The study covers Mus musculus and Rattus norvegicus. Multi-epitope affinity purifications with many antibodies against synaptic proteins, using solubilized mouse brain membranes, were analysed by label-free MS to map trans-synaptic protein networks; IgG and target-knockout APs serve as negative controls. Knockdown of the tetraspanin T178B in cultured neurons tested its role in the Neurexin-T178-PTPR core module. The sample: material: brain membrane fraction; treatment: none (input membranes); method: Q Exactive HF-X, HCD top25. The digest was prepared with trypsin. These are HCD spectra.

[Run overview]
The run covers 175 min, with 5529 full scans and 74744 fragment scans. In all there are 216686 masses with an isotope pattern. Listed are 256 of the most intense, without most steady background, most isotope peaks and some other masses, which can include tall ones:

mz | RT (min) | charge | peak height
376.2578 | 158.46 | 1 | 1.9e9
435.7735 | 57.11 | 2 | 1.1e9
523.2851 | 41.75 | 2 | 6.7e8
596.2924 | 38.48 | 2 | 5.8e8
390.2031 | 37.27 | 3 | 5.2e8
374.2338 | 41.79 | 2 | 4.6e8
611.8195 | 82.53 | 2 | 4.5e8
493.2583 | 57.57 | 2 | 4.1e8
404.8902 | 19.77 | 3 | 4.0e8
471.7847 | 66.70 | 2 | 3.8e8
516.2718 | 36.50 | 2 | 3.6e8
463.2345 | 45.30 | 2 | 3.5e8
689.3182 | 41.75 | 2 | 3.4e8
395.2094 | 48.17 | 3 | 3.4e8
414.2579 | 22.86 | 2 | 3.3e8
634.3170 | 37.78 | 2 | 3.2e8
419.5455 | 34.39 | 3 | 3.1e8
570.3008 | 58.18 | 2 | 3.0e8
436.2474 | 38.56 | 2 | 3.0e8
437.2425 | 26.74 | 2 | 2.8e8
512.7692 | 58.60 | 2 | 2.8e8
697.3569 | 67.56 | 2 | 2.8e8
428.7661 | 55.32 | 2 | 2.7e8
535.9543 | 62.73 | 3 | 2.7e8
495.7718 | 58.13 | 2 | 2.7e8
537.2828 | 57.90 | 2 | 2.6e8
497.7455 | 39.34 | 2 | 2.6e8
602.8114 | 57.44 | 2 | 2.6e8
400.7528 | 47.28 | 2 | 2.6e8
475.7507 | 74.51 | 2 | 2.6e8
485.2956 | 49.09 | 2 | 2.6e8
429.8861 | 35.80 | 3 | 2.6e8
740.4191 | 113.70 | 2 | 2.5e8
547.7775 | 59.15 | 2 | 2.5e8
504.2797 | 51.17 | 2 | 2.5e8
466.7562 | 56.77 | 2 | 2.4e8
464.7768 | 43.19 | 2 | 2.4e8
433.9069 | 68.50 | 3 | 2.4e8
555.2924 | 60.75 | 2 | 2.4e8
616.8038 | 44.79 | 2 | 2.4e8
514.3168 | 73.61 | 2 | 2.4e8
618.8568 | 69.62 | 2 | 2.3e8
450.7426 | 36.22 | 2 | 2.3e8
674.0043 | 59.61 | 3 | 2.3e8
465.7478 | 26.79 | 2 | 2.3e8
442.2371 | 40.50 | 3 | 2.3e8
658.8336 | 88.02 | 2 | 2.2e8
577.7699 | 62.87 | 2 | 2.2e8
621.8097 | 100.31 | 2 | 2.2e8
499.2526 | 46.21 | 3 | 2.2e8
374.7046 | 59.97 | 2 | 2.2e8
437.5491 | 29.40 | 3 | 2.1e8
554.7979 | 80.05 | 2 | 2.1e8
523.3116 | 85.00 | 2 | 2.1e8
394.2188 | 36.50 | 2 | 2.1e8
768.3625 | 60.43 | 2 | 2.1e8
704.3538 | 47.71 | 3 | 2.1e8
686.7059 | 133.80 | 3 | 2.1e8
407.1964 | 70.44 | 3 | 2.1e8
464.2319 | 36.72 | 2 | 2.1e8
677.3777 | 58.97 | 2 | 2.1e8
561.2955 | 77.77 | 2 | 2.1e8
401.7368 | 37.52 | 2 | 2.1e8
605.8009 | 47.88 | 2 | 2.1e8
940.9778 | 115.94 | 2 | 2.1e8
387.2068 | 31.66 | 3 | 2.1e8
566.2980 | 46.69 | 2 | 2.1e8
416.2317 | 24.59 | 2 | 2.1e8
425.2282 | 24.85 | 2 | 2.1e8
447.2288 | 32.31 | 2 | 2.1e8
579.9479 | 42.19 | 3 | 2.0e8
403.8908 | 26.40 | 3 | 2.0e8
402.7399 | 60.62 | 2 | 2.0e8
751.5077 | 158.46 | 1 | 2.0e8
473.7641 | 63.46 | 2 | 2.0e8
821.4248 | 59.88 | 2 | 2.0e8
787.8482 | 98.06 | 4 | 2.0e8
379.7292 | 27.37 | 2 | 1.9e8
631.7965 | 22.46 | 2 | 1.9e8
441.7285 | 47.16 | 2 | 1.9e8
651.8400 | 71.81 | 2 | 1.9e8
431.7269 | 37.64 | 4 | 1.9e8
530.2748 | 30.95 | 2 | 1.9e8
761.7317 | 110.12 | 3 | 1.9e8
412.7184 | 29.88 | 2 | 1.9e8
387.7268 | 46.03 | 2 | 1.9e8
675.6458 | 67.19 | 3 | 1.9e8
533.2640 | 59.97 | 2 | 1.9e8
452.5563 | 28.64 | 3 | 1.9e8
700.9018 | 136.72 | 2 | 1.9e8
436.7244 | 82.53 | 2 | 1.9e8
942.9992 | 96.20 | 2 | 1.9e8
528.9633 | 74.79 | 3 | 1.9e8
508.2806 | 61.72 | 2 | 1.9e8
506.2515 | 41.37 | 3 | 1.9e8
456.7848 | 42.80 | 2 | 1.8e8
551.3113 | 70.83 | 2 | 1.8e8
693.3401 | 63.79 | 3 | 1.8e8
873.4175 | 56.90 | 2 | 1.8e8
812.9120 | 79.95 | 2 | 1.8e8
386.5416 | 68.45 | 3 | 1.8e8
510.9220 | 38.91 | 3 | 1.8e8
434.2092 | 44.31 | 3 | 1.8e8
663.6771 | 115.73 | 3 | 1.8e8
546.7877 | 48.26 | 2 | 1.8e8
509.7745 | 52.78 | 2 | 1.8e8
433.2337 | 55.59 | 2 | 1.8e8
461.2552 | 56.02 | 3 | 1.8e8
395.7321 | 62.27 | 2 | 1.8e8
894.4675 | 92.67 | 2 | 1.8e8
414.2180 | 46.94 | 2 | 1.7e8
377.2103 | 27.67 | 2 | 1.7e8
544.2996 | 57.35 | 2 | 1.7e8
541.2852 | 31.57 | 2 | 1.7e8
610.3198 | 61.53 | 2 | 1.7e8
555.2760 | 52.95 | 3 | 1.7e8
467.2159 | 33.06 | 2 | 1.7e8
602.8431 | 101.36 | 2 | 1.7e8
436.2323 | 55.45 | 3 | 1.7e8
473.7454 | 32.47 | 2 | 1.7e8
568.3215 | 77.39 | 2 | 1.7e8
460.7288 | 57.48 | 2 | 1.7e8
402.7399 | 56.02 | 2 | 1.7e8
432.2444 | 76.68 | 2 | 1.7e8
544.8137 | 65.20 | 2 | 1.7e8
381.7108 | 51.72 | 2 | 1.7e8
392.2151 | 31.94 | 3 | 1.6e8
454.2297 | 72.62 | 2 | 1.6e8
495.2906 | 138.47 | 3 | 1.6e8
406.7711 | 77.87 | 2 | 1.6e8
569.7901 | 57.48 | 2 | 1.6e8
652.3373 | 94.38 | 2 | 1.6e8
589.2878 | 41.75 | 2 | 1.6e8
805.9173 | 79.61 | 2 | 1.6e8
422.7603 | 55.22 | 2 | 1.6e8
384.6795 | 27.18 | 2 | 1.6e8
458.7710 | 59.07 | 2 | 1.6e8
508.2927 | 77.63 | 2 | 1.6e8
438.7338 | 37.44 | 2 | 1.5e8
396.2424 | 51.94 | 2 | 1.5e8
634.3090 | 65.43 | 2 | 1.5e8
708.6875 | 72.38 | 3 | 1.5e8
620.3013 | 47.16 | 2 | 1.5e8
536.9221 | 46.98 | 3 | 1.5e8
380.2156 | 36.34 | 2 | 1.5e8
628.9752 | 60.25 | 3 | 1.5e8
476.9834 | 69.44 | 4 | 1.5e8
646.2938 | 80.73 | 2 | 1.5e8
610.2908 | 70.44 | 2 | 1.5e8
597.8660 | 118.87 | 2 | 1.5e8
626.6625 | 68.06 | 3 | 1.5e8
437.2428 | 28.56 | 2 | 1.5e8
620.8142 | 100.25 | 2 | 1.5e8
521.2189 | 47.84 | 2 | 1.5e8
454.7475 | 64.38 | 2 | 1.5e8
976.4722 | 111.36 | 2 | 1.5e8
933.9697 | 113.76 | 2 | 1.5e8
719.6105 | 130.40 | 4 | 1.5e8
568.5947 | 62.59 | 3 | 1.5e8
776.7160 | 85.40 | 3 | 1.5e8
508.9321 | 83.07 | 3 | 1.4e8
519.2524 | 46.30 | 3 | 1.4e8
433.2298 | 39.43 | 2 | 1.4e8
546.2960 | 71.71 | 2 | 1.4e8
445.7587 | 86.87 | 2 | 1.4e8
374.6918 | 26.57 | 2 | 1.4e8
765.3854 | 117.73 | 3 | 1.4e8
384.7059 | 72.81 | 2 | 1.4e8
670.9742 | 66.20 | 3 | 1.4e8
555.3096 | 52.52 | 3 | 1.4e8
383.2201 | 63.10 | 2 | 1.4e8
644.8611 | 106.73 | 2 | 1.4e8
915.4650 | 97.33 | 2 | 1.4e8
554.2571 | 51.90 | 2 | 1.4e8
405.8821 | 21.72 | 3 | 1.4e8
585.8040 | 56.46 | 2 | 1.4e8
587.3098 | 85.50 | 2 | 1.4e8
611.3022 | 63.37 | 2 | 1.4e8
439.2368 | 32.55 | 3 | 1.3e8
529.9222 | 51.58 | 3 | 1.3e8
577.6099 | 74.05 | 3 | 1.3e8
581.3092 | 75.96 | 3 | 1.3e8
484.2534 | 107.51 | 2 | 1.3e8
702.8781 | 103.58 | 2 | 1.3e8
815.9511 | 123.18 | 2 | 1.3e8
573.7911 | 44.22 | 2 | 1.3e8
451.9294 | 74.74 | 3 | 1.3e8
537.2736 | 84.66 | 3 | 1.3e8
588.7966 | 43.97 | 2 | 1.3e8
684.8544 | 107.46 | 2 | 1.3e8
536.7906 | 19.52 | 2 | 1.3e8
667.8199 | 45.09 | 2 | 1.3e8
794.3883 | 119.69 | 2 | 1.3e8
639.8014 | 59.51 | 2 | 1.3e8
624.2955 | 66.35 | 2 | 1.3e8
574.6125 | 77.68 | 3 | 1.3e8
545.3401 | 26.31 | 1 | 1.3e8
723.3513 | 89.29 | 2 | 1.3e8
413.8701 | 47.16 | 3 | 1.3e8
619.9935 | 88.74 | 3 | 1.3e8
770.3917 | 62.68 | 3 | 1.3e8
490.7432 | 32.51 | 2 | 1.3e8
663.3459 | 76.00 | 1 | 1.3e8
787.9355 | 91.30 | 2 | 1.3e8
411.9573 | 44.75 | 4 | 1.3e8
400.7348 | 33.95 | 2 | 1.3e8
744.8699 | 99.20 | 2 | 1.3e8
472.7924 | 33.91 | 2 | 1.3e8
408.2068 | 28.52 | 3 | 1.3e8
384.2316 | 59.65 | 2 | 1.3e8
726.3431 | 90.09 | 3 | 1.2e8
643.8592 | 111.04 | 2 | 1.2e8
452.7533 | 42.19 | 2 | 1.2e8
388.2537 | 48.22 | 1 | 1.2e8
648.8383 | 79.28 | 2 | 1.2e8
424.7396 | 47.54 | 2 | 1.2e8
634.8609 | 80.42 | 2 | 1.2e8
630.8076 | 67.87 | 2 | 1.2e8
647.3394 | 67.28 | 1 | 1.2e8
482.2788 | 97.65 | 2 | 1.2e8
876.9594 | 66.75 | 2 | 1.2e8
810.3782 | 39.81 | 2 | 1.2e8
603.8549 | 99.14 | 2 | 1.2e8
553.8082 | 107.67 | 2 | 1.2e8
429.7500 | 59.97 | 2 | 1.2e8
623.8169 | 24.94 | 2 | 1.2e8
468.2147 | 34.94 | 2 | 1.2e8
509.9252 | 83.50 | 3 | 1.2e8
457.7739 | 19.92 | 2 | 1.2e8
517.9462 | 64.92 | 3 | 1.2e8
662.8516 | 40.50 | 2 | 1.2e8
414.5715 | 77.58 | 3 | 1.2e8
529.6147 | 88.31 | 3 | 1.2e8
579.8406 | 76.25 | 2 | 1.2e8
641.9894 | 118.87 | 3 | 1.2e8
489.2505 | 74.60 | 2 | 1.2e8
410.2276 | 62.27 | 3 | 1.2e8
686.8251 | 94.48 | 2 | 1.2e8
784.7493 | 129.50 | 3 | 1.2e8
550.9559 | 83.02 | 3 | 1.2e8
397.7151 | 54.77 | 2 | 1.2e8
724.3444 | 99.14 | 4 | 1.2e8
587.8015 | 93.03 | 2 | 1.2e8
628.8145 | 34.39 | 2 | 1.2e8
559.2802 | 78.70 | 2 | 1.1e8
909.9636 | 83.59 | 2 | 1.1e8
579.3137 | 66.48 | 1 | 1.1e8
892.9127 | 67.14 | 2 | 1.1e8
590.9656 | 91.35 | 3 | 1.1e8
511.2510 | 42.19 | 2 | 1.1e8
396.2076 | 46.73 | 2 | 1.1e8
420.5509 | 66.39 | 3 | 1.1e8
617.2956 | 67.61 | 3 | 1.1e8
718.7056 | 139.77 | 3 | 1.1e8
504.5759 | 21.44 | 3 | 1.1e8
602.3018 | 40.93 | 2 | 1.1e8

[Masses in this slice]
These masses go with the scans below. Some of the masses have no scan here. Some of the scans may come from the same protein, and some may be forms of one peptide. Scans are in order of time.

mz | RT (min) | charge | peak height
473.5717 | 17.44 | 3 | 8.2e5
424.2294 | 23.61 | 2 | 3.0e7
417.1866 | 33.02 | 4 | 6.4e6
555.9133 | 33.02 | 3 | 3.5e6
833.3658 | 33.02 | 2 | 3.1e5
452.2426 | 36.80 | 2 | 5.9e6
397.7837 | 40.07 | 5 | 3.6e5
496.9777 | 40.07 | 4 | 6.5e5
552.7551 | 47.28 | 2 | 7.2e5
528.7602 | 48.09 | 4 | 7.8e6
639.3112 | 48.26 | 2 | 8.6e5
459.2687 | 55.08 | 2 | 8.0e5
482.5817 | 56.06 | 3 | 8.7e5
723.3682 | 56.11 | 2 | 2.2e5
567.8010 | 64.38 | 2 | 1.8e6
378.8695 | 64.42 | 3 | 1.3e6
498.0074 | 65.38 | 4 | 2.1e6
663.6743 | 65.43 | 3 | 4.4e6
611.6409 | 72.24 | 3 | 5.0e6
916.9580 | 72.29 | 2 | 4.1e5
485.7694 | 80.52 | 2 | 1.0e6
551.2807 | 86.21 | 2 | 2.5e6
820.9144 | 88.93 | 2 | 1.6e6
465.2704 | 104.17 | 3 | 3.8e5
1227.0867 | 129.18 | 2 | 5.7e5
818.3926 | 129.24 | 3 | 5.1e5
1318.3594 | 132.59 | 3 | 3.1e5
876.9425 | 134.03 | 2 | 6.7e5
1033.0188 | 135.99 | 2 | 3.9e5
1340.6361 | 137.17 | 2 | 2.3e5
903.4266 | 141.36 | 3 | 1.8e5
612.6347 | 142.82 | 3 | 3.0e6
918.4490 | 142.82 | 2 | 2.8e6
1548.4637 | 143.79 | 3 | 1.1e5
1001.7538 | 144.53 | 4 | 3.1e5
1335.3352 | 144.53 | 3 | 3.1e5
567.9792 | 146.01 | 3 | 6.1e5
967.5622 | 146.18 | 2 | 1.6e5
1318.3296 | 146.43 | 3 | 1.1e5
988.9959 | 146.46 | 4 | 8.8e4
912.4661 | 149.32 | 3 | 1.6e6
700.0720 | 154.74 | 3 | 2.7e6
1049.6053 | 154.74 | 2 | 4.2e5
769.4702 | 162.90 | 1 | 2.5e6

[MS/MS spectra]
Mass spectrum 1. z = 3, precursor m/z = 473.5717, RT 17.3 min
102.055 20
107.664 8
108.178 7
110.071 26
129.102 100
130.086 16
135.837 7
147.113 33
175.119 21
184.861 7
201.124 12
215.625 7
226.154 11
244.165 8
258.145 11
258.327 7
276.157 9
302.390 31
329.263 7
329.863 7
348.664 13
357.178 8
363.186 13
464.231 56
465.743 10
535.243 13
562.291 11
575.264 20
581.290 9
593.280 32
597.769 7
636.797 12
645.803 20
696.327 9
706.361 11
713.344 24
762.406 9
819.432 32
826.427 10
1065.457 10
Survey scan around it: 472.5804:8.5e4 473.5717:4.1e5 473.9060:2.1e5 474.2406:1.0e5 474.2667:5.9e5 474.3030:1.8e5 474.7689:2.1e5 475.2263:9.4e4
Possible identities:
1. KPKEDDLETSEK (0.99)
Labelled peaks:
y1-18: 129.102
y4: 464.231
y1: 147.113
y5: 593.280
b6: 713.344
y5-18: 575.264
y11^2: 645.803
E immonium: 102.055
y1-17: 130.086
b6-17^2: 348.664
y3: 363.186
b11^2: 636.797
y2-18: 258.145
b2: 226.154
y6: 706.361
b7: 826.427
y9: 1065.457
b6-17: 696.327
y2: 276.157
b5-17: 581.290
b6^2: 357.178

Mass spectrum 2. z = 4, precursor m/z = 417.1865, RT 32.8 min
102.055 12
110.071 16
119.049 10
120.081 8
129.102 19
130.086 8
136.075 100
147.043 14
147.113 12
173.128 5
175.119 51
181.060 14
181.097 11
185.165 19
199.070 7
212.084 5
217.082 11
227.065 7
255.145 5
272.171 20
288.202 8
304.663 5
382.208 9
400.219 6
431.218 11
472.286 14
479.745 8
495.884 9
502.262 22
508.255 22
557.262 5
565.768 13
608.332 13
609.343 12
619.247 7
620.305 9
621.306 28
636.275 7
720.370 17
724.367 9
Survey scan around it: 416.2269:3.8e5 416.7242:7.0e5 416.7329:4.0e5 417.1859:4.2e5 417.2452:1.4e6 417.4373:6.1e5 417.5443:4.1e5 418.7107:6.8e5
Possible identities:
1. YQDEDGPHDHSLPR (0.99)
Labelled peaks:
Y immonium: 136.075
y1: 175.119
y9^2: 508.255
y2: 272.171
H immonium: 110.071
y4: 472.286
y10^2: 565.768
y5: 609.343
E immonium: 102.055
y7^2: 431.218
y6: 724.367
y8^2: 479.745
y2-17: 255.145

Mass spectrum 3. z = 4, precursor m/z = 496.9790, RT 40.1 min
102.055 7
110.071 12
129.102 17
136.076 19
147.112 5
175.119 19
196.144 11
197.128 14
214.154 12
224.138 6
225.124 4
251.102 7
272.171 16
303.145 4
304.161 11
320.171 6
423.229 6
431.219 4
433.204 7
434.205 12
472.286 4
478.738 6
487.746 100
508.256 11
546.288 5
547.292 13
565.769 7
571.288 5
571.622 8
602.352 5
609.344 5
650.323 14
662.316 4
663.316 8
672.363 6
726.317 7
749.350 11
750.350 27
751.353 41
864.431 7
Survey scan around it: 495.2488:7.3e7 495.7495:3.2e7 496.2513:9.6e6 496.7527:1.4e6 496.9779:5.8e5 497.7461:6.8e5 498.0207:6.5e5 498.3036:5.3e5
Compared with scan 2, this peptide measures about 319.17 Da heavier. Recurring here: scan 2's y1, y2, y4, y5, y7^2, y9^2 and y10^2.
Possible identities:
1. YRYQDEDGPHDHSLPR (0.99)
Labelled peaks:
y1: 175.119
Y immonium: 136.076
y2: 272.171
H immonium: 110.071
y9^2: 508.256
y10^2: 565.769
b5: 726.317
E immonium: 102.055
b2: 320.171
y5: 609.344
b2-17: 303.145
y4: 472.286
y7^2: 431.219

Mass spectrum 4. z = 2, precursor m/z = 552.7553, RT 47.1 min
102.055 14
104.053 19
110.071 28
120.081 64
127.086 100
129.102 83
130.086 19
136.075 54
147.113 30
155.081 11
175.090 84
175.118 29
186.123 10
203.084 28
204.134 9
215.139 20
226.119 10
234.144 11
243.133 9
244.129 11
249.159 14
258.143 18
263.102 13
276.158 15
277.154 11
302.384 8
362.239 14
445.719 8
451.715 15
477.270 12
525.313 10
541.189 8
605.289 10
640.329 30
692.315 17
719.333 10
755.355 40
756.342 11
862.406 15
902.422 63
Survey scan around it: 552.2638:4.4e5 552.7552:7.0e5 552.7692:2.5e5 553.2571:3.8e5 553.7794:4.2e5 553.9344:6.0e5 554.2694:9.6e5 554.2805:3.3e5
Possible identities:
1. AMFDYDKSK (0.99)
Labelled peaks:
a2: 175.090
y1-18: 129.102
F immonium: 120.081
y7: 902.422
Y immonium: 136.075
y6: 755.355
y5: 640.329
y1: 147.113
b2: 203.084
M immonium: 104.053
y1-17: 130.086
y7^2: 451.715
y3: 362.239
internal-FD: 263.102
y4: 477.270
internal-DK: 244.129
y2: 234.144
internal-FDYD: 541.189

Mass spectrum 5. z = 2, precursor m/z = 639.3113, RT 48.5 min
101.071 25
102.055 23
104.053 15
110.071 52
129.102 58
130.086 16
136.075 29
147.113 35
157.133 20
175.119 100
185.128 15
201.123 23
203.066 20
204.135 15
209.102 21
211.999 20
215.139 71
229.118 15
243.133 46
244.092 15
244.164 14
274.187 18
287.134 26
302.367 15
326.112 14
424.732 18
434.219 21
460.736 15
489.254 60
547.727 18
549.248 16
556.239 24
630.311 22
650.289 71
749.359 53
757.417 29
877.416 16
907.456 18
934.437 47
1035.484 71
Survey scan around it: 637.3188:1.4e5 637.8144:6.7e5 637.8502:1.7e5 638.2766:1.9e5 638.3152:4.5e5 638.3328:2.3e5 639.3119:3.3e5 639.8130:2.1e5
Possible identities:
1. LETGQVTDC[+57.0215]VR (0.99)
Labelled peaks:
y1: 175.119
a2: 215.139
y5: 650.289
y9: 1035.484
y6: 749.359
y8: 934.437
b2: 243.133
internal-TGQ: 287.134
Q immonium: 101.071
internal-VT: 201.123
E immonium: 102.055
y3: 434.219
y2: 274.187
y7: 877.416
y4: 549.248

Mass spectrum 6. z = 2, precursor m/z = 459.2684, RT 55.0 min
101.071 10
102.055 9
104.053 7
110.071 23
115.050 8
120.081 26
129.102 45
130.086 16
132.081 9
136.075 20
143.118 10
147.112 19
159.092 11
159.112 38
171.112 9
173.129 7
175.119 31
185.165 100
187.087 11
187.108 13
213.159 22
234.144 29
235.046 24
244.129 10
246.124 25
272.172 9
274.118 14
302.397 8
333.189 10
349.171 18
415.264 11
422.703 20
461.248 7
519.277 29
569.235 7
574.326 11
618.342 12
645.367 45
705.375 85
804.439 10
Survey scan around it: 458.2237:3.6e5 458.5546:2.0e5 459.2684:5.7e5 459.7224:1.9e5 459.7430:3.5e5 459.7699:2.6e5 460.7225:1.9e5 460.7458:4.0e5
Possible identities:
1. LVSVGLDSK (0.99)
Labelled peaks:
a2: 185.165
y7: 705.375
y1-18: 129.102
internal-VS-28: 159.112
y5: 519.277
y2: 234.144
b2: 213.159
y1: 147.112
y3: 349.171
y1-17: 130.086
internal-VS: 187.108
y6: 618.342
internal-GL-28: 143.118
internal-SVG: 244.129
y8: 804.439
internal-GL: 171.112

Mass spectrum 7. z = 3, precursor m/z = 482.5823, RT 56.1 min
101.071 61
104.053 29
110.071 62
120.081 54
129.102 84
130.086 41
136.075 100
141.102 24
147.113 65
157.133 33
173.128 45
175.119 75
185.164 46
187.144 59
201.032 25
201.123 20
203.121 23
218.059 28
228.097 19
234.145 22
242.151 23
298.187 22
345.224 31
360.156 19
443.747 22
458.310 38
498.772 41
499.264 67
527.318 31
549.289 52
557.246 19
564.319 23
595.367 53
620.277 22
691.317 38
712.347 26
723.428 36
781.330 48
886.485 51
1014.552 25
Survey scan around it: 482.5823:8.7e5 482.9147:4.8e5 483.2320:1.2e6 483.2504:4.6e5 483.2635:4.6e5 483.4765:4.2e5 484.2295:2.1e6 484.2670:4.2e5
Possible identities:
1. GC[+57.0215]TLQYQHALVR (0.99)
Labelled peaks:
Y immonium: 136.075
y1: 175.119
y8-17^2: 499.264
H immonium: 110.071
Q immonium: 101.071
y5: 595.367
y7: 886.485
y4: 458.310
y6: 723.428
b2: 218.059
y8: 1014.552
y9^2: 564.319
y7^2: 443.747
y5^2: 298.187
internal-QYQH: 557.246

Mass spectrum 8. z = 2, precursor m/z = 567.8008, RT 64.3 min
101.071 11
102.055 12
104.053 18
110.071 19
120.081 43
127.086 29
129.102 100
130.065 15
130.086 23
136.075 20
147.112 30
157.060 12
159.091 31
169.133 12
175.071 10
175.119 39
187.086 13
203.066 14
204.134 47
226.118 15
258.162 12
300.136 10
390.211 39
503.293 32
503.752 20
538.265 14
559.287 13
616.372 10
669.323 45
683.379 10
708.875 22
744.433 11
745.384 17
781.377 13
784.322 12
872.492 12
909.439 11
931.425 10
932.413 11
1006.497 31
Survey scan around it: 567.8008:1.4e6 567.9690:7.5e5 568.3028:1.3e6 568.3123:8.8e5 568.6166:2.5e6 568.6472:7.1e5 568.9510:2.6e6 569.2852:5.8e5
Possible identities:
1. KPQYDIWGK (0.99)
Labelled peaks:
y1-18: 129.102
y2: 204.134
y3: 390.211
y4: 503.293
y8: 1006.497
W immonium: 159.091
y1: 147.112
y1-17: 130.086
y8^2: 503.752
Y immonium: 136.075
b6: 745.384
y6: 781.377
prec-17^2: 559.287
y7: 909.439
Q immonium: 101.071

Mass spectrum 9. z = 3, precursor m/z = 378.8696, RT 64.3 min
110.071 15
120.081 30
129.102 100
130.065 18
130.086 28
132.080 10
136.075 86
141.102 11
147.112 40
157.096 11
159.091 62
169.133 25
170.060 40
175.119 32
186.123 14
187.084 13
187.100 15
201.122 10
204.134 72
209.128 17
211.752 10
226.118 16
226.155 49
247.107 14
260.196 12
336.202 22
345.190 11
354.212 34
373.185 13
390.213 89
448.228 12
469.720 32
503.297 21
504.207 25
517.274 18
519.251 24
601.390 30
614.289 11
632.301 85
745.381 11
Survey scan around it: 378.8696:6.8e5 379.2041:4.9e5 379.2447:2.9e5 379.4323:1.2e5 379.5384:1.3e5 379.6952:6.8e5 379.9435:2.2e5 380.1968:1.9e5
The same neutral mass as scan 8, at another charge and at about the same time. The peaks in common include scan 8's b6, y1, y2, y3 and y4.
Possible identities:
1. KPQYDIWGK (0.99)
Labelled peaks:
y1-18: 129.102
y3: 390.213
Y immonium: 136.075
b5: 632.301
y2: 204.134
W immonium: 159.091
b2: 226.155
y1: 147.112
b3: 354.212
y1-17: 130.086
internal-PQYD: 504.207
b3-18: 336.202
y4: 503.297
b4: 517.274
b2-17: 209.128
internal-PQ: 226.118
y2-18: 186.123
b5-18: 614.289
b6: 745.381

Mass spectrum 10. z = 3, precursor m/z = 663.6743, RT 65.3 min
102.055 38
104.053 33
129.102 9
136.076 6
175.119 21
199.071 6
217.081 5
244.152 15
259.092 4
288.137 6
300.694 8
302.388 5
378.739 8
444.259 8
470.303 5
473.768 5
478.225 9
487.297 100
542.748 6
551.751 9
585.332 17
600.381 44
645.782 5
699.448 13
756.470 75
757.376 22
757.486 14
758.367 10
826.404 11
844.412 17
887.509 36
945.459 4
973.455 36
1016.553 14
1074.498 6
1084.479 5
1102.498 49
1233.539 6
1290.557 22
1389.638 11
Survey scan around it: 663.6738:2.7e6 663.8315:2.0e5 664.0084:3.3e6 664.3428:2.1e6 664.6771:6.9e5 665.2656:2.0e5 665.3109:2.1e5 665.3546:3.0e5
Possible identities:
1. RVTLDGDSEEMGVIPSKR (0.99)
Labelled peaks:
y4: 487.297
y7: 756.470
b10: 1102.498
y5: 600.381
E immonium: 102.055
y8: 887.509
b9: 973.455
M immonium: 104.053
b12: 1290.557
b7: 757.376
y1: 175.119
b8: 844.412
b5: 585.332
y4^2: 244.152
y9: 1016.553
y7 iso1: 757.486
y6: 699.448
b13: 1389.638
b8-18: 826.404
b7 iso1: 758.367
b10^2: 551.751
b9-18^2: 478.225
y8^2: 444.259
y5^2: 300.694
y7^2: 378.739
a10: 1074.498
b10-18^2: 542.748
b11: 1233.539
internal-SE-18: 199.071
internal-MGV: 288.137
b4: 470.303
b12^2: 645.782
b10-18: 1084.479
internal-SE: 217.081
a9: 945.459
internal-EE: 259.092

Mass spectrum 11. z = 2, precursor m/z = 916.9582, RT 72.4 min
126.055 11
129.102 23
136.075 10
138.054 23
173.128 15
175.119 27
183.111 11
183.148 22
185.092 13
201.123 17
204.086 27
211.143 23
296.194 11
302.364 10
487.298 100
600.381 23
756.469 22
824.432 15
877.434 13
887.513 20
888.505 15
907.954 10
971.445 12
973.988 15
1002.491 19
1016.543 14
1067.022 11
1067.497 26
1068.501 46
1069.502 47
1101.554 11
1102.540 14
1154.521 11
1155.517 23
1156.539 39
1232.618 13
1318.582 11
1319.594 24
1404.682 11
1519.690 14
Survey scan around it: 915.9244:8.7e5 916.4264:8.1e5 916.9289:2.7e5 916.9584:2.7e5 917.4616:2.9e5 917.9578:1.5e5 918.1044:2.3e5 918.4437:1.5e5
Relative to scan 10, this peptide measures about 156.10 Da lighter. The peaks in common include scan 10's y1, y4, y5, y7, y8 and y9.
Possible identities:
1. VTLDGDSEEMGVIPSKR (0.99)
Labelled peaks:
y4: 487.298
y1: 175.119
y5: 600.381
y7: 756.469
y8: 887.513
b2: 201.123
a2: 173.128
y8 iso1: 888.505
y14: 1519.690
y9: 1016.543
y11: 1232.618
b3-18: 296.194
y13: 1404.682
b2-18: 183.111
prec-18^2: 907.954

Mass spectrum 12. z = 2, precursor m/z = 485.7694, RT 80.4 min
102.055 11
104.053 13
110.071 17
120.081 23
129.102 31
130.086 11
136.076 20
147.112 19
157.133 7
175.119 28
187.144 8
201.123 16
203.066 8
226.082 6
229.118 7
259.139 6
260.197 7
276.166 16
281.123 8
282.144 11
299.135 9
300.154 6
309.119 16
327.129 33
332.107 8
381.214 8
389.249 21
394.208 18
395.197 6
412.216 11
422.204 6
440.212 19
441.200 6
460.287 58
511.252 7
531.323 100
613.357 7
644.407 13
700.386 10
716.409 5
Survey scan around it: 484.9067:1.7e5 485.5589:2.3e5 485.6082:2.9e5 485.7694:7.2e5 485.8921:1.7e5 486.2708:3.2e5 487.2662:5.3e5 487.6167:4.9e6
Possible identities:
1. [-17.0265]-QNTLAALTR (0.99)
Labelled peaks:
y5: 531.323
y4: 460.287
b3: 327.129
y1: 175.119
y3: 389.249
b4: 440.212
y2: 276.166
b3-18: 309.119
y6: 644.407
a4: 412.216
a3: 299.135
b5: 511.252
y2-17: 259.139
b4-18: 422.204
b2: 226.082

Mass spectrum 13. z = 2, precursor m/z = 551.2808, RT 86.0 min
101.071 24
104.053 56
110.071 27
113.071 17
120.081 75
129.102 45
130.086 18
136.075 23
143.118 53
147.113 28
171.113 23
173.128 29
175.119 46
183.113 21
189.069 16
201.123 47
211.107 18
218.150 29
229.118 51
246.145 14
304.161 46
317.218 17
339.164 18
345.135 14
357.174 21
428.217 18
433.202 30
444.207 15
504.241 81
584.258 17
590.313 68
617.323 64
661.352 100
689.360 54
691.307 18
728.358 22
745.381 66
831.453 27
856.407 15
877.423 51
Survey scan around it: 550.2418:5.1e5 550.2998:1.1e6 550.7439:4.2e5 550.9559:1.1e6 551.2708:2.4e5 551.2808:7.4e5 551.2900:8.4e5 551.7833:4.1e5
Possible identities: unknown

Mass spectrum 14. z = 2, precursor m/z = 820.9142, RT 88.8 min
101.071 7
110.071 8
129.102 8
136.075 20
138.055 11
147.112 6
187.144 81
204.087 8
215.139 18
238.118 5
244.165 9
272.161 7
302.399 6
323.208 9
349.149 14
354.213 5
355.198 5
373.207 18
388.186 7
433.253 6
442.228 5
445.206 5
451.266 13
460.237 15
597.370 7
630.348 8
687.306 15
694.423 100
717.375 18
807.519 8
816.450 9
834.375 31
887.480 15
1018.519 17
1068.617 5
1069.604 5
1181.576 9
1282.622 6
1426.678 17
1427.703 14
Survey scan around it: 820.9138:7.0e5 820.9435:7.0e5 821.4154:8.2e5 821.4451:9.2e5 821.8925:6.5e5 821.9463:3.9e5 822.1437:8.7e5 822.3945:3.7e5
Possible identities:
1. TIGSTYMAVSGLSPEK (0.99)
Labelled peaks:
a2: 187.144
Y immonium: 136.075
b2: 215.139
y3: 373.207
y7: 717.375
y14: 1426.678
y10: 1018.519
y9: 887.480
b5: 460.237
y14 iso1: 1427.703
a3: 244.165
b12: 1181.576
y8: 816.450
y1-18: 129.102
y6: 630.348
b3: 272.161
y1: 147.112
y12: 1282.622
y3-18: 355.198
b5-18: 442.228

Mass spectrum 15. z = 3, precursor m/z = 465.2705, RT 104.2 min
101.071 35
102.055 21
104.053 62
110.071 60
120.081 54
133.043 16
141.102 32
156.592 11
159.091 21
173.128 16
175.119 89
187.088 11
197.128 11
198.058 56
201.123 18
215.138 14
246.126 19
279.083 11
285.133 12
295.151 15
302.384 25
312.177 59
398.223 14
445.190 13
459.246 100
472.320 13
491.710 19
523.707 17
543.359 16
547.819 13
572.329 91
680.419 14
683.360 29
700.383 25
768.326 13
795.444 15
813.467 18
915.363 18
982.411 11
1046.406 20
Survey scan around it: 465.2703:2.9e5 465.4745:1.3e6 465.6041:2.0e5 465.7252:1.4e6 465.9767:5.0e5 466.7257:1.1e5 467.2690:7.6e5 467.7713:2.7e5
Possible identities:
1. IWSLVDHALIAR (0.99)
Labelled peaks:
y1: 175.119
H immonium: 110.071
W immonium: 159.091
y5: 543.359
y7: 795.444
y6: 680.419
y7^2: 398.223
y10^2: 547.819
y4: 472.320
Probably co-isolated: M[+15.9949]MLDHC[+57.0215]LELQLFHR, 4+, precursor 465.48. Ions: b2 279.083, y2 312.177, y3 459.246, y4 572.329, y5 700.383, y6 813.467, b8 1046.406

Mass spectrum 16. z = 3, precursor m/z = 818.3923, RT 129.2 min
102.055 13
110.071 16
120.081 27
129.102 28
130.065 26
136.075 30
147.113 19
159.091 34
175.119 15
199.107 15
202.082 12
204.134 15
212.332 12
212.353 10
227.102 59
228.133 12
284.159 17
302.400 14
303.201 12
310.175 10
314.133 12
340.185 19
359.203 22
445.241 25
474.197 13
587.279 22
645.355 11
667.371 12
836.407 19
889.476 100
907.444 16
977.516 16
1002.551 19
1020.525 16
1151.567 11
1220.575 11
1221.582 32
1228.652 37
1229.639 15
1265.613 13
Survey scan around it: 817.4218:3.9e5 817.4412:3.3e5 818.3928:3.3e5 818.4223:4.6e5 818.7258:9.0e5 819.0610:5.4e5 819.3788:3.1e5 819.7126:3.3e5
Possible identities:
1. NSGATFTEGSWSPELPFDNIVGK (0.90)
Labelled peaks:
y8: 889.476
y11: 1228.652
W immonium: 159.091
y1-18: 129.102
F immonium: 120.081
y8^2: 445.241
internal-PFDNI: 587.279
internal-PEL: 340.185
y9: 1002.551
y1: 147.113
y2: 204.134
y11 iso1: 1229.639
internal-PFDN: 474.197
E immonium: 102.055
b2: 202.082
y3: 303.201
internal-SPE: 314.133
y6: 645.355

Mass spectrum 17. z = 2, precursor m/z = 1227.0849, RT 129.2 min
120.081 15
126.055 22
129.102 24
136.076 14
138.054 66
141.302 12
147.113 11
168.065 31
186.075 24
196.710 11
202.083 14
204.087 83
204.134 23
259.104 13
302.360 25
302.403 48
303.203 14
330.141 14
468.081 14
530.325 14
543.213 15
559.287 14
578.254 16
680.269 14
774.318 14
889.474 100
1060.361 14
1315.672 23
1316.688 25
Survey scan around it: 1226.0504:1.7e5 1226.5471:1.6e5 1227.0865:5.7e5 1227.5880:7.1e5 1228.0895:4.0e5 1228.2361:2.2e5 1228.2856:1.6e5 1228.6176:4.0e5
The same neutral mass as scan 16, at another charge and at about the same time. Shared peaks include that scan's b2, y1, y2, y3 and y8.
Possible identities:
1. NSGATFTEGSWSPELPFDNIVGK (0.90)
Labelled peaks:
y8: 889.474
y12 iso1: 1316.688
y1-18: 129.102
y2: 204.134
y12: 1315.672
b6: 578.254
F immonium: 120.081
y3: 303.203
y5: 530.325
b2: 202.083
b4: 330.141
b3: 259.104
y1: 147.113

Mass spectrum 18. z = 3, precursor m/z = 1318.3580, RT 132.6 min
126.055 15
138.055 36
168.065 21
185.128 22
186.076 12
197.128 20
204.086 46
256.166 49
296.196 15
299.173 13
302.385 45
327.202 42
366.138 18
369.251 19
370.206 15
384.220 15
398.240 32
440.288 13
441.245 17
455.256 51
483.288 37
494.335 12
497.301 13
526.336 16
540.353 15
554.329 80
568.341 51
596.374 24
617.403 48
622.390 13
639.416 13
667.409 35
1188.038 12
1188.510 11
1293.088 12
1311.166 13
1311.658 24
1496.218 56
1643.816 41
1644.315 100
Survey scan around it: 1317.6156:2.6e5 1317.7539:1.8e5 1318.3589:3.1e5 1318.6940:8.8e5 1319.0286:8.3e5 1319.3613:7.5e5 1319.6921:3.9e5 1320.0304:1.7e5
Possible identities:
1. AIAIAAGVPVVPGTDSPISSLHEAHEFSNTYGFPIIFK (0.60)
Labelled peaks:
y30^2 iso1: 1644.315
y27^2: 1496.218
b7: 568.341
b3: 256.166
y5: 617.403
internal-AIAA: 327.202
y30^2: 1643.816
b8: 667.409
y23^2 iso1: 1311.658
b2: 185.128
b4: 369.251
internal-VPV: 296.196
a7: 540.353
y23^2: 1311.166
b5: 440.288
internal-AAGV: 299.173
a8: 639.416

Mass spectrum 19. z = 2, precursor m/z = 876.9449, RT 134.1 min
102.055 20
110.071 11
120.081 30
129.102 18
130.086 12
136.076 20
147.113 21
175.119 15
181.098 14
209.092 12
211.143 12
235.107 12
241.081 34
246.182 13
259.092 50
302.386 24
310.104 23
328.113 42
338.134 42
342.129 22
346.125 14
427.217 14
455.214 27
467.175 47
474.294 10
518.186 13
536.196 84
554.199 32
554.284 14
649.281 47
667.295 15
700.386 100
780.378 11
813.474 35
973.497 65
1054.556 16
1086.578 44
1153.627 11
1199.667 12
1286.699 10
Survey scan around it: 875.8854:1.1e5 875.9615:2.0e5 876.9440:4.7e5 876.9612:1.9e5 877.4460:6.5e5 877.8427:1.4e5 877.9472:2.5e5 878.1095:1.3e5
Possible identities:
1. [-17.0265]-QPEESLLC[+57.0215]LPEDIVK (0.90)
Labelled peaks:
y6: 700.386
b5-18: 536.196
y8: 973.497
internal-EE: 259.092
b4: 467.175
b6-18: 649.281
y9: 1086.578
b3: 338.134
internal-EES-18: 328.113
y7: 813.474
internal-EE-18: 241.081
b5: 554.199
internal-LPED: 455.214
internal-PED: 342.129
y1: 147.113
E immonium: 102.055
y1-18: 129.102
b6: 667.295
internal-PEDIV: 554.284
internal-EES: 346.125
a2: 181.098
y2: 246.182
y10: 1199.667
y1-17: 130.086
b2: 209.092
internal-LP: 211.143
b7: 780.378
y11: 1286.699
y4: 474.294

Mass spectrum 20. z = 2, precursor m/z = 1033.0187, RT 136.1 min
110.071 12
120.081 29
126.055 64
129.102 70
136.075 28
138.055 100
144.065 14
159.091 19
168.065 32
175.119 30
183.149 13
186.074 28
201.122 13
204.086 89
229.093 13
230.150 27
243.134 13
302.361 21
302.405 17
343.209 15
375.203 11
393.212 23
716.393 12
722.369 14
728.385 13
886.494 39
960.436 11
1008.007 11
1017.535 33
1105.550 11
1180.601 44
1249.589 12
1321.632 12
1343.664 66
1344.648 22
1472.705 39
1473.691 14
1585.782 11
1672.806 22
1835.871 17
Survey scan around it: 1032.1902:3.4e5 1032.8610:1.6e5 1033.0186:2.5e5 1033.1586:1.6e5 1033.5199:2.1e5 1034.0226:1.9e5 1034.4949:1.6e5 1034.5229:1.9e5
Possible identities:
1. TKYSLEYYMGLAEELVR (0.99)
Labelled peaks:
y11: 1343.664
y10: 1180.601
y12: 1472.705
y8: 886.494
y9: 1017.535
y1: 175.119
Y immonium: 136.075
b2: 230.150
b3: 393.212
y14: 1672.806
y11 iso1: 1344.648
y15: 1835.871
y12 iso1: 1473.691
b6: 722.369
y6: 716.393
y13: 1585.782
b3-18: 375.203

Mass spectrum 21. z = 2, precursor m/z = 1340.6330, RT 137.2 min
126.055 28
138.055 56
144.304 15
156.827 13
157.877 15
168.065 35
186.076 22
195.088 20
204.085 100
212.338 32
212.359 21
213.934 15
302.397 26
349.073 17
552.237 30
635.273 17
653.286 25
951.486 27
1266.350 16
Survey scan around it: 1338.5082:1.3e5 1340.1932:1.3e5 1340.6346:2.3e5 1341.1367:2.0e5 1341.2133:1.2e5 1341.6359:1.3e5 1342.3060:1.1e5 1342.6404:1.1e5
Possible identities:
1. HGEEVTPEDVLSAAMYPDVFAQFK (0.60)
Labelled peaks:
b5: 552.237
y8: 951.486
b6: 653.286
b2: 195.088
b6-18: 635.273

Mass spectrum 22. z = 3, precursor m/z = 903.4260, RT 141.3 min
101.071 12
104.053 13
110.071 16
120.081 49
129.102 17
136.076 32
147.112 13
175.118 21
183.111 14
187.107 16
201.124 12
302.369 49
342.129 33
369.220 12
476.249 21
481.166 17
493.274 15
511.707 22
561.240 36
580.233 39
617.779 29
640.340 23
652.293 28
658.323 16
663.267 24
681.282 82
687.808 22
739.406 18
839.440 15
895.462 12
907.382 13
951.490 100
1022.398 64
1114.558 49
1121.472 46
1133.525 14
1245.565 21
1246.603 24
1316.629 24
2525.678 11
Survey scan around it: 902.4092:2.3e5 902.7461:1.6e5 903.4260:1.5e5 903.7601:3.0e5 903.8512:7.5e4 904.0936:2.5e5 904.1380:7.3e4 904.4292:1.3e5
Possible identities:
1. [+27.9949]-HGEEVTPEDVLSAAMYPDVFAQFK (0.70)
Labelled peaks:
y8: 951.490
b6: 681.282
b9: 1022.398
y9: 1114.558
F immonium: 120.081
b10: 1121.472
b5: 580.233
b10^2: 561.240
internal-PED: 342.129
Y immonium: 136.076
b11^2: 617.779
b12-18^2: 652.293
y11: 1316.629
b6-18: 663.267
y5: 640.340
b13-18^2: 687.808
b9^2: 511.707
y8^2: 476.249
y6: 739.406
b4: 481.166
y1-18: 129.102
internal-PDVFAQ: 658.323
H immonium: 110.071
y4: 493.274
internal-VT-18: 183.111
b8: 907.382
y1: 147.112
M immonium: 104.053
internal-VT: 201.124
Q immonium: 101.071

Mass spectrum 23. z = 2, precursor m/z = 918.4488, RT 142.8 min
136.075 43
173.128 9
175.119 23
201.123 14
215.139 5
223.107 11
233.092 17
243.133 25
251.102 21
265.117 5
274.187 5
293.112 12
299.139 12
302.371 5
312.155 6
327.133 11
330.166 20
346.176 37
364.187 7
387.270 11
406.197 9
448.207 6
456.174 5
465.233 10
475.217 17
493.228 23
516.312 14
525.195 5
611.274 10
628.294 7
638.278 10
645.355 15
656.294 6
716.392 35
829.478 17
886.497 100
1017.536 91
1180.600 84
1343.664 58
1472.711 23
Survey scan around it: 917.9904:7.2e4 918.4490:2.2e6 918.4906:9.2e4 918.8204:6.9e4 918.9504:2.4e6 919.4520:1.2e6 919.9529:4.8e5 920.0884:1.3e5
Compared with scan 20, this peptide measures about 229.14 Da lighter. Shared peaks include that scan's y1, y6, y8, y9, y10, y11 and y12. Moved by the same mass: scan 20's b6 to 493.228 (b4 here).
Possible identities:
1. YSLEYYMGLAEELVR (0.99)
Labelled peaks:
y8: 886.497
y9: 1017.536
y10: 1180.600
y11: 1343.664
Y immonium: 136.075
b3-18: 346.176
y6: 716.392
internal-LE: 243.133
b4: 493.228
y12: 1472.711
y1: 175.119
b2: 251.102
internal-SLE: 330.166
b2-18: 233.092
b4-18: 475.217
y7: 829.478
y5: 645.355
internal-SL: 201.123
y4: 516.312
internal-EY: 293.112
internal-YY-28: 299.139
a2: 223.107
y3: 387.270
internal-YY: 327.133
b5-18: 638.278
a4: 465.233
internal-LEY: 406.197
internal-SL-28: 173.128
a5: 628.294
b3: 364.187
b5: 656.294
internal-SLE-18: 312.155
y2: 274.187
internal-EYY: 456.174
internal-EY-28: 265.117
internal-LE-28: 215.139

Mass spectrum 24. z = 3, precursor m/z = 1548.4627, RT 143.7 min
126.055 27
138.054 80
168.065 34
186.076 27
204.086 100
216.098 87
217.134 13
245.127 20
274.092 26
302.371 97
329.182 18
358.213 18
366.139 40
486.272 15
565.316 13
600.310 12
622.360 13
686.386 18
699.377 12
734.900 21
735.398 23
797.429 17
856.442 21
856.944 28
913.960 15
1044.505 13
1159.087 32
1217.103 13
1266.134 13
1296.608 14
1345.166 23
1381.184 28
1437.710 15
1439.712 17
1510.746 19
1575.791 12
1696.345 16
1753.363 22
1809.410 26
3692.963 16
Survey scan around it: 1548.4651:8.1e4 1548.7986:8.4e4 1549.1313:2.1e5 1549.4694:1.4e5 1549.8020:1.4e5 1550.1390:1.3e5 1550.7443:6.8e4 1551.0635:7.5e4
Possible identities:
1. TNIPFLQNVLNNQQFLAGTVDTQFIDENPELFQLRPAQNR (0.60)
Labelled peaks:
b2: 216.098
y14^2 iso1: 856.944
y12^2 iso1: 735.398
y14^2: 856.442
y12^2: 734.900
b3: 329.182
b6: 686.386
y15^2: 913.960
y9^2: 565.316

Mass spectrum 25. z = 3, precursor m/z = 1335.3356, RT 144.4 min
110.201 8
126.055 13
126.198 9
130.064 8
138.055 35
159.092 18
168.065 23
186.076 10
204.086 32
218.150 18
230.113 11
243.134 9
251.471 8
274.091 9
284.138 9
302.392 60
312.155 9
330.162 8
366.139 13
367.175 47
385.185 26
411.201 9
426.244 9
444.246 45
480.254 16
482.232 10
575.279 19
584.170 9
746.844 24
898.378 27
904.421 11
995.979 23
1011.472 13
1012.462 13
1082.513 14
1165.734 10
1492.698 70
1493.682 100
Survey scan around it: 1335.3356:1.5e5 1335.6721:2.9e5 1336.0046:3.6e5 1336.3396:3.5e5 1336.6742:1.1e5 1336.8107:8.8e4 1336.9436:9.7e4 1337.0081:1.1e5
Possible identities:
1. LESLTDASSPVSVLVWTTQPWTIPANQAIC[+57.0215]YMPEAK (0.90)
Labelled peaks:
y13 iso1: 1493.682
y13: 1492.698
internal-PWT-18: 367.175
y4: 444.246
y7: 898.378
internal-PWT: 385.185
y13^2: 746.844
y5: 575.279
y2: 218.150
W immonium: 159.092
y9: 1082.513
y8: 1011.472
y8 iso1: 1012.462
b9: 904.421
internal-PANQA: 482.232
b3-18: 312.155
internal-PANQ: 411.201
y4-18: 426.244
b2: 243.134
b3: 330.162

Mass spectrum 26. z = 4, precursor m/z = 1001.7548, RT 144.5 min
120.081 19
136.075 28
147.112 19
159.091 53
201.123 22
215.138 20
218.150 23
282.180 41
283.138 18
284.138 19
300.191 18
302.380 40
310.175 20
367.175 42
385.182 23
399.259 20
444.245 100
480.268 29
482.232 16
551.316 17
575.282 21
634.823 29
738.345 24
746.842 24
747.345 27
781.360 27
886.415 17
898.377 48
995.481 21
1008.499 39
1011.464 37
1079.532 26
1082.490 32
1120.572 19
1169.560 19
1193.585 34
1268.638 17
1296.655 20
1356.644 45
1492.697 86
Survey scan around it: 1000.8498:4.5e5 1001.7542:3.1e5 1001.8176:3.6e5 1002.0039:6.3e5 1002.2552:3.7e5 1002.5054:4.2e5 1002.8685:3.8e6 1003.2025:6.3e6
Same neutral mass as scan 25, at another charge and at about the same time. The peaks in common include that scan's y2, y4, y5, y7, y8, y9, y13 and y13^2.
Possible identities:
1. LESLTDASSPVSVLVWTTQPWTIPANQAIC[+57.0215]YMPEAK (0.90)
Labelled peaks:
y4: 444.245
y13: 1492.697
W immonium: 159.091
y7: 898.377
internal-PWT-18: 367.175
internal-IPA: 282.180
y8: 1011.464
y9: 1082.490
Y immonium: 136.075
y13^2 iso1: 747.345
y13^2: 746.842
y6: 738.345
y2: 218.150
internal-PWT: 385.182
y2-17: 201.123
y5: 575.282
y17^2: 995.481
a2: 215.138
internal-VSVL: 399.259
b12-18: 1169.560
internal-PW: 284.138
y1: 147.112
internal-PAN: 283.138
internal-SVL: 300.191
b13-18: 1268.638
b9-18: 886.415
internal-PANQA: 482.232

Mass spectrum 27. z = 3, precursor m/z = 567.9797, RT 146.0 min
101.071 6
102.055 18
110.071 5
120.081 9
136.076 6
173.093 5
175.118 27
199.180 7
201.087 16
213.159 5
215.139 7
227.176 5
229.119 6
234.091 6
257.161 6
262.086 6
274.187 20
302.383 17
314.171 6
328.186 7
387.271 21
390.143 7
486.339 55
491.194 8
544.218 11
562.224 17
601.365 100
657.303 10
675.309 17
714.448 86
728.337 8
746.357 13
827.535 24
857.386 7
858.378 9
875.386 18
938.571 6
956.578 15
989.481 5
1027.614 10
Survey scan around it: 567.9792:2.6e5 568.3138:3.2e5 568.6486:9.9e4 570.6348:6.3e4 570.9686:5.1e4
Possible identities:
1. SC[+71.0371]QTALAEILDVLVR (0.75)
Labelled peaks:
y5: 601.365
y6: 714.448
y4: 486.339
y1: 175.118
y7: 827.535
y3: 387.271
y2: 274.187
E immonium: 102.055
b8: 875.386
b5: 562.224
b6: 675.309
internal-AE: 201.087
y8: 956.578
b7: 746.357
b5-18: 544.218
b6-18: 657.303
y9: 1027.614
b7-18: 728.337
b4: 491.194
internal-LDV: 328.186
b8-18: 857.386
internal-IL-28: 199.180
b3: 390.143
Q immonium: 101.071
internal-LD: 229.119
internal-LAE: 314.171
y8-18: 938.571
a2: 234.091
b2: 262.086
y2-17: 257.161
internal-IL: 227.176
internal-TA: 173.093
internal-VL: 213.159

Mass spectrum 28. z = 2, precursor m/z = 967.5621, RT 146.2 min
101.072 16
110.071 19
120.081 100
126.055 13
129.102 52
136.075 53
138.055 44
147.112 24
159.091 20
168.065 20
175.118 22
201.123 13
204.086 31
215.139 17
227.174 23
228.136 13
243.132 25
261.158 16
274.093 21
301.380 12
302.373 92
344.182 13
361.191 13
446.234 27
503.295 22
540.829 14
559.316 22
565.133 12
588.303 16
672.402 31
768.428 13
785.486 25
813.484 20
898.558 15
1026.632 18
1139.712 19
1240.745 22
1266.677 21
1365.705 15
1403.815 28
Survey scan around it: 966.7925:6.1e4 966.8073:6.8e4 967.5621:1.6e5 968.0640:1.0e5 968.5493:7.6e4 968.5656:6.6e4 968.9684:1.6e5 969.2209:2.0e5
Possible identities:
1. GVFGGLYTLQLLLLNANK (0.99)
Labelled peaks:
F immonium: 120.081
Y immonium: 136.075
a2: 129.102
y6: 672.402
y12: 1403.815
y4: 446.234
y7: 785.486
y1: 147.112
internal-LL: 227.174
y5: 559.316
y11: 1240.745
y10: 1139.712
y9: 1026.632
internal-TL: 215.139
y2: 261.158
Q immonium: 101.072
y8: 898.558
internal-LN: 228.136
b4: 361.191

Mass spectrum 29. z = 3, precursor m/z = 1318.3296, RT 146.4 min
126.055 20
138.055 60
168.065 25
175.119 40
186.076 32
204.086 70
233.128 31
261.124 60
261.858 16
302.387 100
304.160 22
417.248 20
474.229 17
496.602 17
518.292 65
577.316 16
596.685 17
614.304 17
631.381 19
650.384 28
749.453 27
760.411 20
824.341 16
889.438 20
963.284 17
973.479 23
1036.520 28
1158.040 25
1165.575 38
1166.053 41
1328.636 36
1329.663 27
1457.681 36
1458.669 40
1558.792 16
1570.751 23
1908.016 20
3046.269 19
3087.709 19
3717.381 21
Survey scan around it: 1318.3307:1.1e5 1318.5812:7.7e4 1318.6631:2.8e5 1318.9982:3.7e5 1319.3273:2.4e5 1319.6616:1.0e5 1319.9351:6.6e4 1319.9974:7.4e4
Possible identities:
1. ASPAPIIVNTDTLDTIPYVNGTEIEYEFEEITLER (0.90)
Labelled peaks:
y4: 518.292
y19^2: 1166.053
y1: 175.119
y11 iso1: 1458.669
y9: 1165.575
y10: 1328.636
y11: 1457.681
b7: 650.384
y8: 1036.520
b8: 749.453
y12: 1570.751
y2: 304.160
y3: 417.248
y6: 760.411
y5: 631.381
internal-PYVN: 474.229

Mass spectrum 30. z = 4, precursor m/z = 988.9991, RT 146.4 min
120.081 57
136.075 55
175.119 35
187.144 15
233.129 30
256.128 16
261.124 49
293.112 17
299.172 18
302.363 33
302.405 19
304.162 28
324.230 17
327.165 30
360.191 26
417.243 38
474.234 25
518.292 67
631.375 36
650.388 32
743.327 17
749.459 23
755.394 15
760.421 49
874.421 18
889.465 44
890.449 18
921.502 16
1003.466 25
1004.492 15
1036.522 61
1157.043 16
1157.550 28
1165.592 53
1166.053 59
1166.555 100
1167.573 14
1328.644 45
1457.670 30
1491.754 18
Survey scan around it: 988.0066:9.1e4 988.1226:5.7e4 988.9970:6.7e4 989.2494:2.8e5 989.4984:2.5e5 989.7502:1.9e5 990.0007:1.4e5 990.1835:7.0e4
The same neutral mass as scan 29, at another charge and at about the same time. Recurring here: that scan's y4, y5, y6, y8, y9, y10, y11 and y19^2.
Possible identities:
1. ASPAPIIVNTDTLDTIPYVNGTEIEYEFEEITLER (0.90)
Labelled peaks:
y19^2 iso1: 1166.555
y4: 518.292
y8: 1036.522
y19^2: 1166.053
F immonium: 120.081
Y immonium: 136.075
y9: 1165.592
internal-PY: 261.124
y6: 760.421
y10: 1328.644
y7: 889.465
y3: 417.243
y5: 631.375
y1: 175.119
b7: 650.388
internal-PY-28: 233.129
y11: 1457.670
b4: 327.165
y19-17^2: 1157.550
y2: 304.162
internal-PYV: 360.191
internal-PYVN: 474.234
b8: 749.459
b15-18: 1491.754
a4: 299.172
internal-EY: 293.112
internal-PII: 324.230
b3: 256.128
y19-18^2: 1157.043

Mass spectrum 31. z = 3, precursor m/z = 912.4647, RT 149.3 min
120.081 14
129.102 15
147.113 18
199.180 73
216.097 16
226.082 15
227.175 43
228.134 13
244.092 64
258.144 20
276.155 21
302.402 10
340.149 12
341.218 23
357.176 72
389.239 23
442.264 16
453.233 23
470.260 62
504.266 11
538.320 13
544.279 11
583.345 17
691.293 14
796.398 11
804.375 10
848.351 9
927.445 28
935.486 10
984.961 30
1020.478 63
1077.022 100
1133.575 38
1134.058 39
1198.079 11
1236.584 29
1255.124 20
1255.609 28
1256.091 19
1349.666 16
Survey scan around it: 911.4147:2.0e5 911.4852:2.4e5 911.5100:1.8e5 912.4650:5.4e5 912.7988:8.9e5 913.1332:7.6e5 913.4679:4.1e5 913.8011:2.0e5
Possible identities:
1. LLNEIIADFDELLGEDRFQDIEK (0.99)
Labelled peaks:
y18^2: 1077.022
a2: 199.180
internal-LNE: 357.176
internal-NE: 244.092
y17^2: 1020.478
b4: 470.260
b2: 227.175
y16^2: 984.961
y10: 1236.584
y15^2: 927.445
b11-18: 1255.609
b4-17: 453.233
b3: 341.218
y3: 389.239
y2: 276.155
y2-18: 258.144
y1: 147.113
b5: 583.345
internal-NE-28: 216.097
y11: 1349.666
a4: 442.264
internal-NE-18: 226.082
y1-18: 129.102
F immonium: 120.081
internal-LN: 228.134
y13^2: 796.398
y4: 504.266
y20^2: 1198.079
y7: 935.486

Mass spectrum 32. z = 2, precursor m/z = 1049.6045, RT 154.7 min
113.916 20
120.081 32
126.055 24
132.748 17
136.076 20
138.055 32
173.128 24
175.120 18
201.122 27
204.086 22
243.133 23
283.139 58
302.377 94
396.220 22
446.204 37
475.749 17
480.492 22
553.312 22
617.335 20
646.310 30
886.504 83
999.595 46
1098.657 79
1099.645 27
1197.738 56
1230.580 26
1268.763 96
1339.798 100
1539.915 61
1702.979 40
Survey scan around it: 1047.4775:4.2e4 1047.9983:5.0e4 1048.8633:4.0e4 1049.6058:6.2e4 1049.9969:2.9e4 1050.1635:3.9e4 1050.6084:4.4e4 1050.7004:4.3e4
Possible identities:
1. LPGQYSLAAVVLGLVQSLNR (0.99)
Labelled peaks:
y13: 1339.798
y12: 1268.763
y8: 886.504
y10: 1098.657
y15: 1539.915
internal-PGQ: 283.139
y11: 1197.738
y9: 999.595
y16: 1702.979
internal-PGQY: 446.204
b6: 646.310
y10 iso1: 1099.645
internal-SL: 201.122
internal-SL-28: 173.128
b4: 396.220
Y immonium: 136.076
y5: 617.335
y1: 175.120

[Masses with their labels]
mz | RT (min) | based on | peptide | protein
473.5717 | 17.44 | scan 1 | KPKEDDLETSEK | Akap12
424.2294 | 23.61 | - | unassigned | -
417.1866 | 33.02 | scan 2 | YQDEDGPHDHSLPR | Dlg2
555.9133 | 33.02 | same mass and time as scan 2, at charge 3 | YQDEDGPHDHSLPR | Dlg2
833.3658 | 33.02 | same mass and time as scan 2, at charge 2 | YQDEDGPHDHSLPR | Dlg2
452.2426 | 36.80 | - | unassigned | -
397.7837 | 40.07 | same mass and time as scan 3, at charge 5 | YRYQDEDGPHDHSLPR | Dlg2
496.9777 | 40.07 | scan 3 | YRYQDEDGPHDHSLPR | Dlg2
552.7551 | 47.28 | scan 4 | AMFDYDKSK | Dlg2
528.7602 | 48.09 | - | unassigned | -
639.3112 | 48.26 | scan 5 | LETGQVTDC[+57.0215]VR | Eml5
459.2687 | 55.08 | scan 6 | LVSVGLDSK | Eml5
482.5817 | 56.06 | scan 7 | GC[+57.0215]TLQYQHALVR | Tmem132b
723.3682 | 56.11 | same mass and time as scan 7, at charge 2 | GC[+57.0215]TLQYQHALVR | Tmem132b
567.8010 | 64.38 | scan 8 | KPQYDIWGK | Adcy8
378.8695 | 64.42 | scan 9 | KPQYDIWGK | Adcy8
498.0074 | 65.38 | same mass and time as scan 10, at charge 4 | RVTLDGDSEEMGVIPSKR | Dlg2
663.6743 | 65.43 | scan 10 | RVTLDGDSEEMGVIPSKR | Dlg2
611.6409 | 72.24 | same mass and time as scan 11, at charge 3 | VTLDGDSEEMGVIPSKR | Dlg2
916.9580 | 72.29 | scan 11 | VTLDGDSEEMGVIPSKR | Dlg2
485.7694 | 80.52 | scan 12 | [-17.0265]-QNTLAALTR | Adcy8
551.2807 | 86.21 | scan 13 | unassigned | -
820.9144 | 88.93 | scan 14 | TIGSTYMAVSGLSPEK | Adcy8
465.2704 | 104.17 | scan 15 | IWSLVDHALIAR | Eml5
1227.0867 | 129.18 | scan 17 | NSGATFTEGSWSPELPFDNIVGK | Adcy8
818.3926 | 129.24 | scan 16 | NSGATFTEGSWSPELPFDNIVGK | Adcy8
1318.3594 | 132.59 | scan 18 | AIAIAAGVPVVPGTDSPISSLHEAHEFSNTYGFPIIFK (uncertain) | a variant or close relative of Pc, if the peptide is right
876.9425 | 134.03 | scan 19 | [-17.0265]-QPEESLLC[+57.0215]LPEDIVK | Adcy8
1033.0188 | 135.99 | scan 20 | TKYSLEYYMGLAEELVR | Pc
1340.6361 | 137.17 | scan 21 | HGEEVTPEDVLSAAMYPDVFAQFK (uncertain) | Pc, if the peptide is right
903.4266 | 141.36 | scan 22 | [+27.9949]-HGEEVTPEDVLSAAMYPDVFAQFK (uncertain) | Pc, if the peptide is right
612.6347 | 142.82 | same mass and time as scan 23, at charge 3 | YSLEYYMGLAEELVR | Pc
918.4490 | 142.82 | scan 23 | YSLEYYMGLAEELVR | Pc
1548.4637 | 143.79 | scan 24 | TNIPFLQNVLNNQQFLAGTVDTQFIDENPELFQLRPAQNR (uncertain) | Pc, if the peptide is right
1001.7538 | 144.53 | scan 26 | LESLTDASSPVSVLVWTTQPWTIPANQAIC[+57.0215]YMPEAK | Iars2
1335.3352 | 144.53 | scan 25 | LESLTDASSPVSVLVWTTQPWTIPANQAIC[+57.0215]YMPEAK | Iars2
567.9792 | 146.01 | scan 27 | SC[+71.0371]QTALAEILDVLVR (uncertain) | Iars2, if the peptide is right
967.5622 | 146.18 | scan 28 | GVFGGLYTLQLLLLNANK | Slit1
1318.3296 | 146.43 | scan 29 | ASPAPIIVNTDTLDTIPYVNGTEIEYEFEEITLER | Dlg2
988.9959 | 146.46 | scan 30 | ASPAPIIVNTDTLDTIPYVNGTEIEYEFEEITLER | Dlg2
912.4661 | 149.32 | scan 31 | LLNEIIADFDELLGEDRFQDIEK | Adcy8
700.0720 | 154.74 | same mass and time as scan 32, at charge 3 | LPGQYSLAAVVLGLVQSLNR | Adcy8
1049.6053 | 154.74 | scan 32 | LPGQYSLAAVVLGLVQSLNR | Adcy8
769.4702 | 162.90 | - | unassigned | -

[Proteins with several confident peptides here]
- Scans 2, 3, 4, 10, 11, 29 and 30: 6 peptides of Disks large homolog 2 (Dlg2, Q91XM9). These scans cover residues 16-31, 69-103, 543-551 and 583-600 of its 852 residues.
- Scans 5, 6 and 15: 3 peptides of Echinoderm microtubule-associated protein-like 5 (Eml5, Q8BQM8). These scans cover residues 121-129, 351-362 and 1655-1665 of its 1977 residues.
- Scans 8, 9, 12, 14, 16, 17, 19, 31 and 32: 7 peptides of Adenylate cyclase type 8 (Adcy8, P97490). These scans cover residues 587-601, 611-642, 1008-1030, 1033-1048, 1103-1111 and 1184-1203 of its 1249 residues.
- Scans 20 and 23: 2 peptides of Pyruvate carboxylase, mitochondrial (Pc, Q05920). These scans cover residues 716-732 of its 1178 residues. Scans 18, 21, 22 and 24 may belong here too.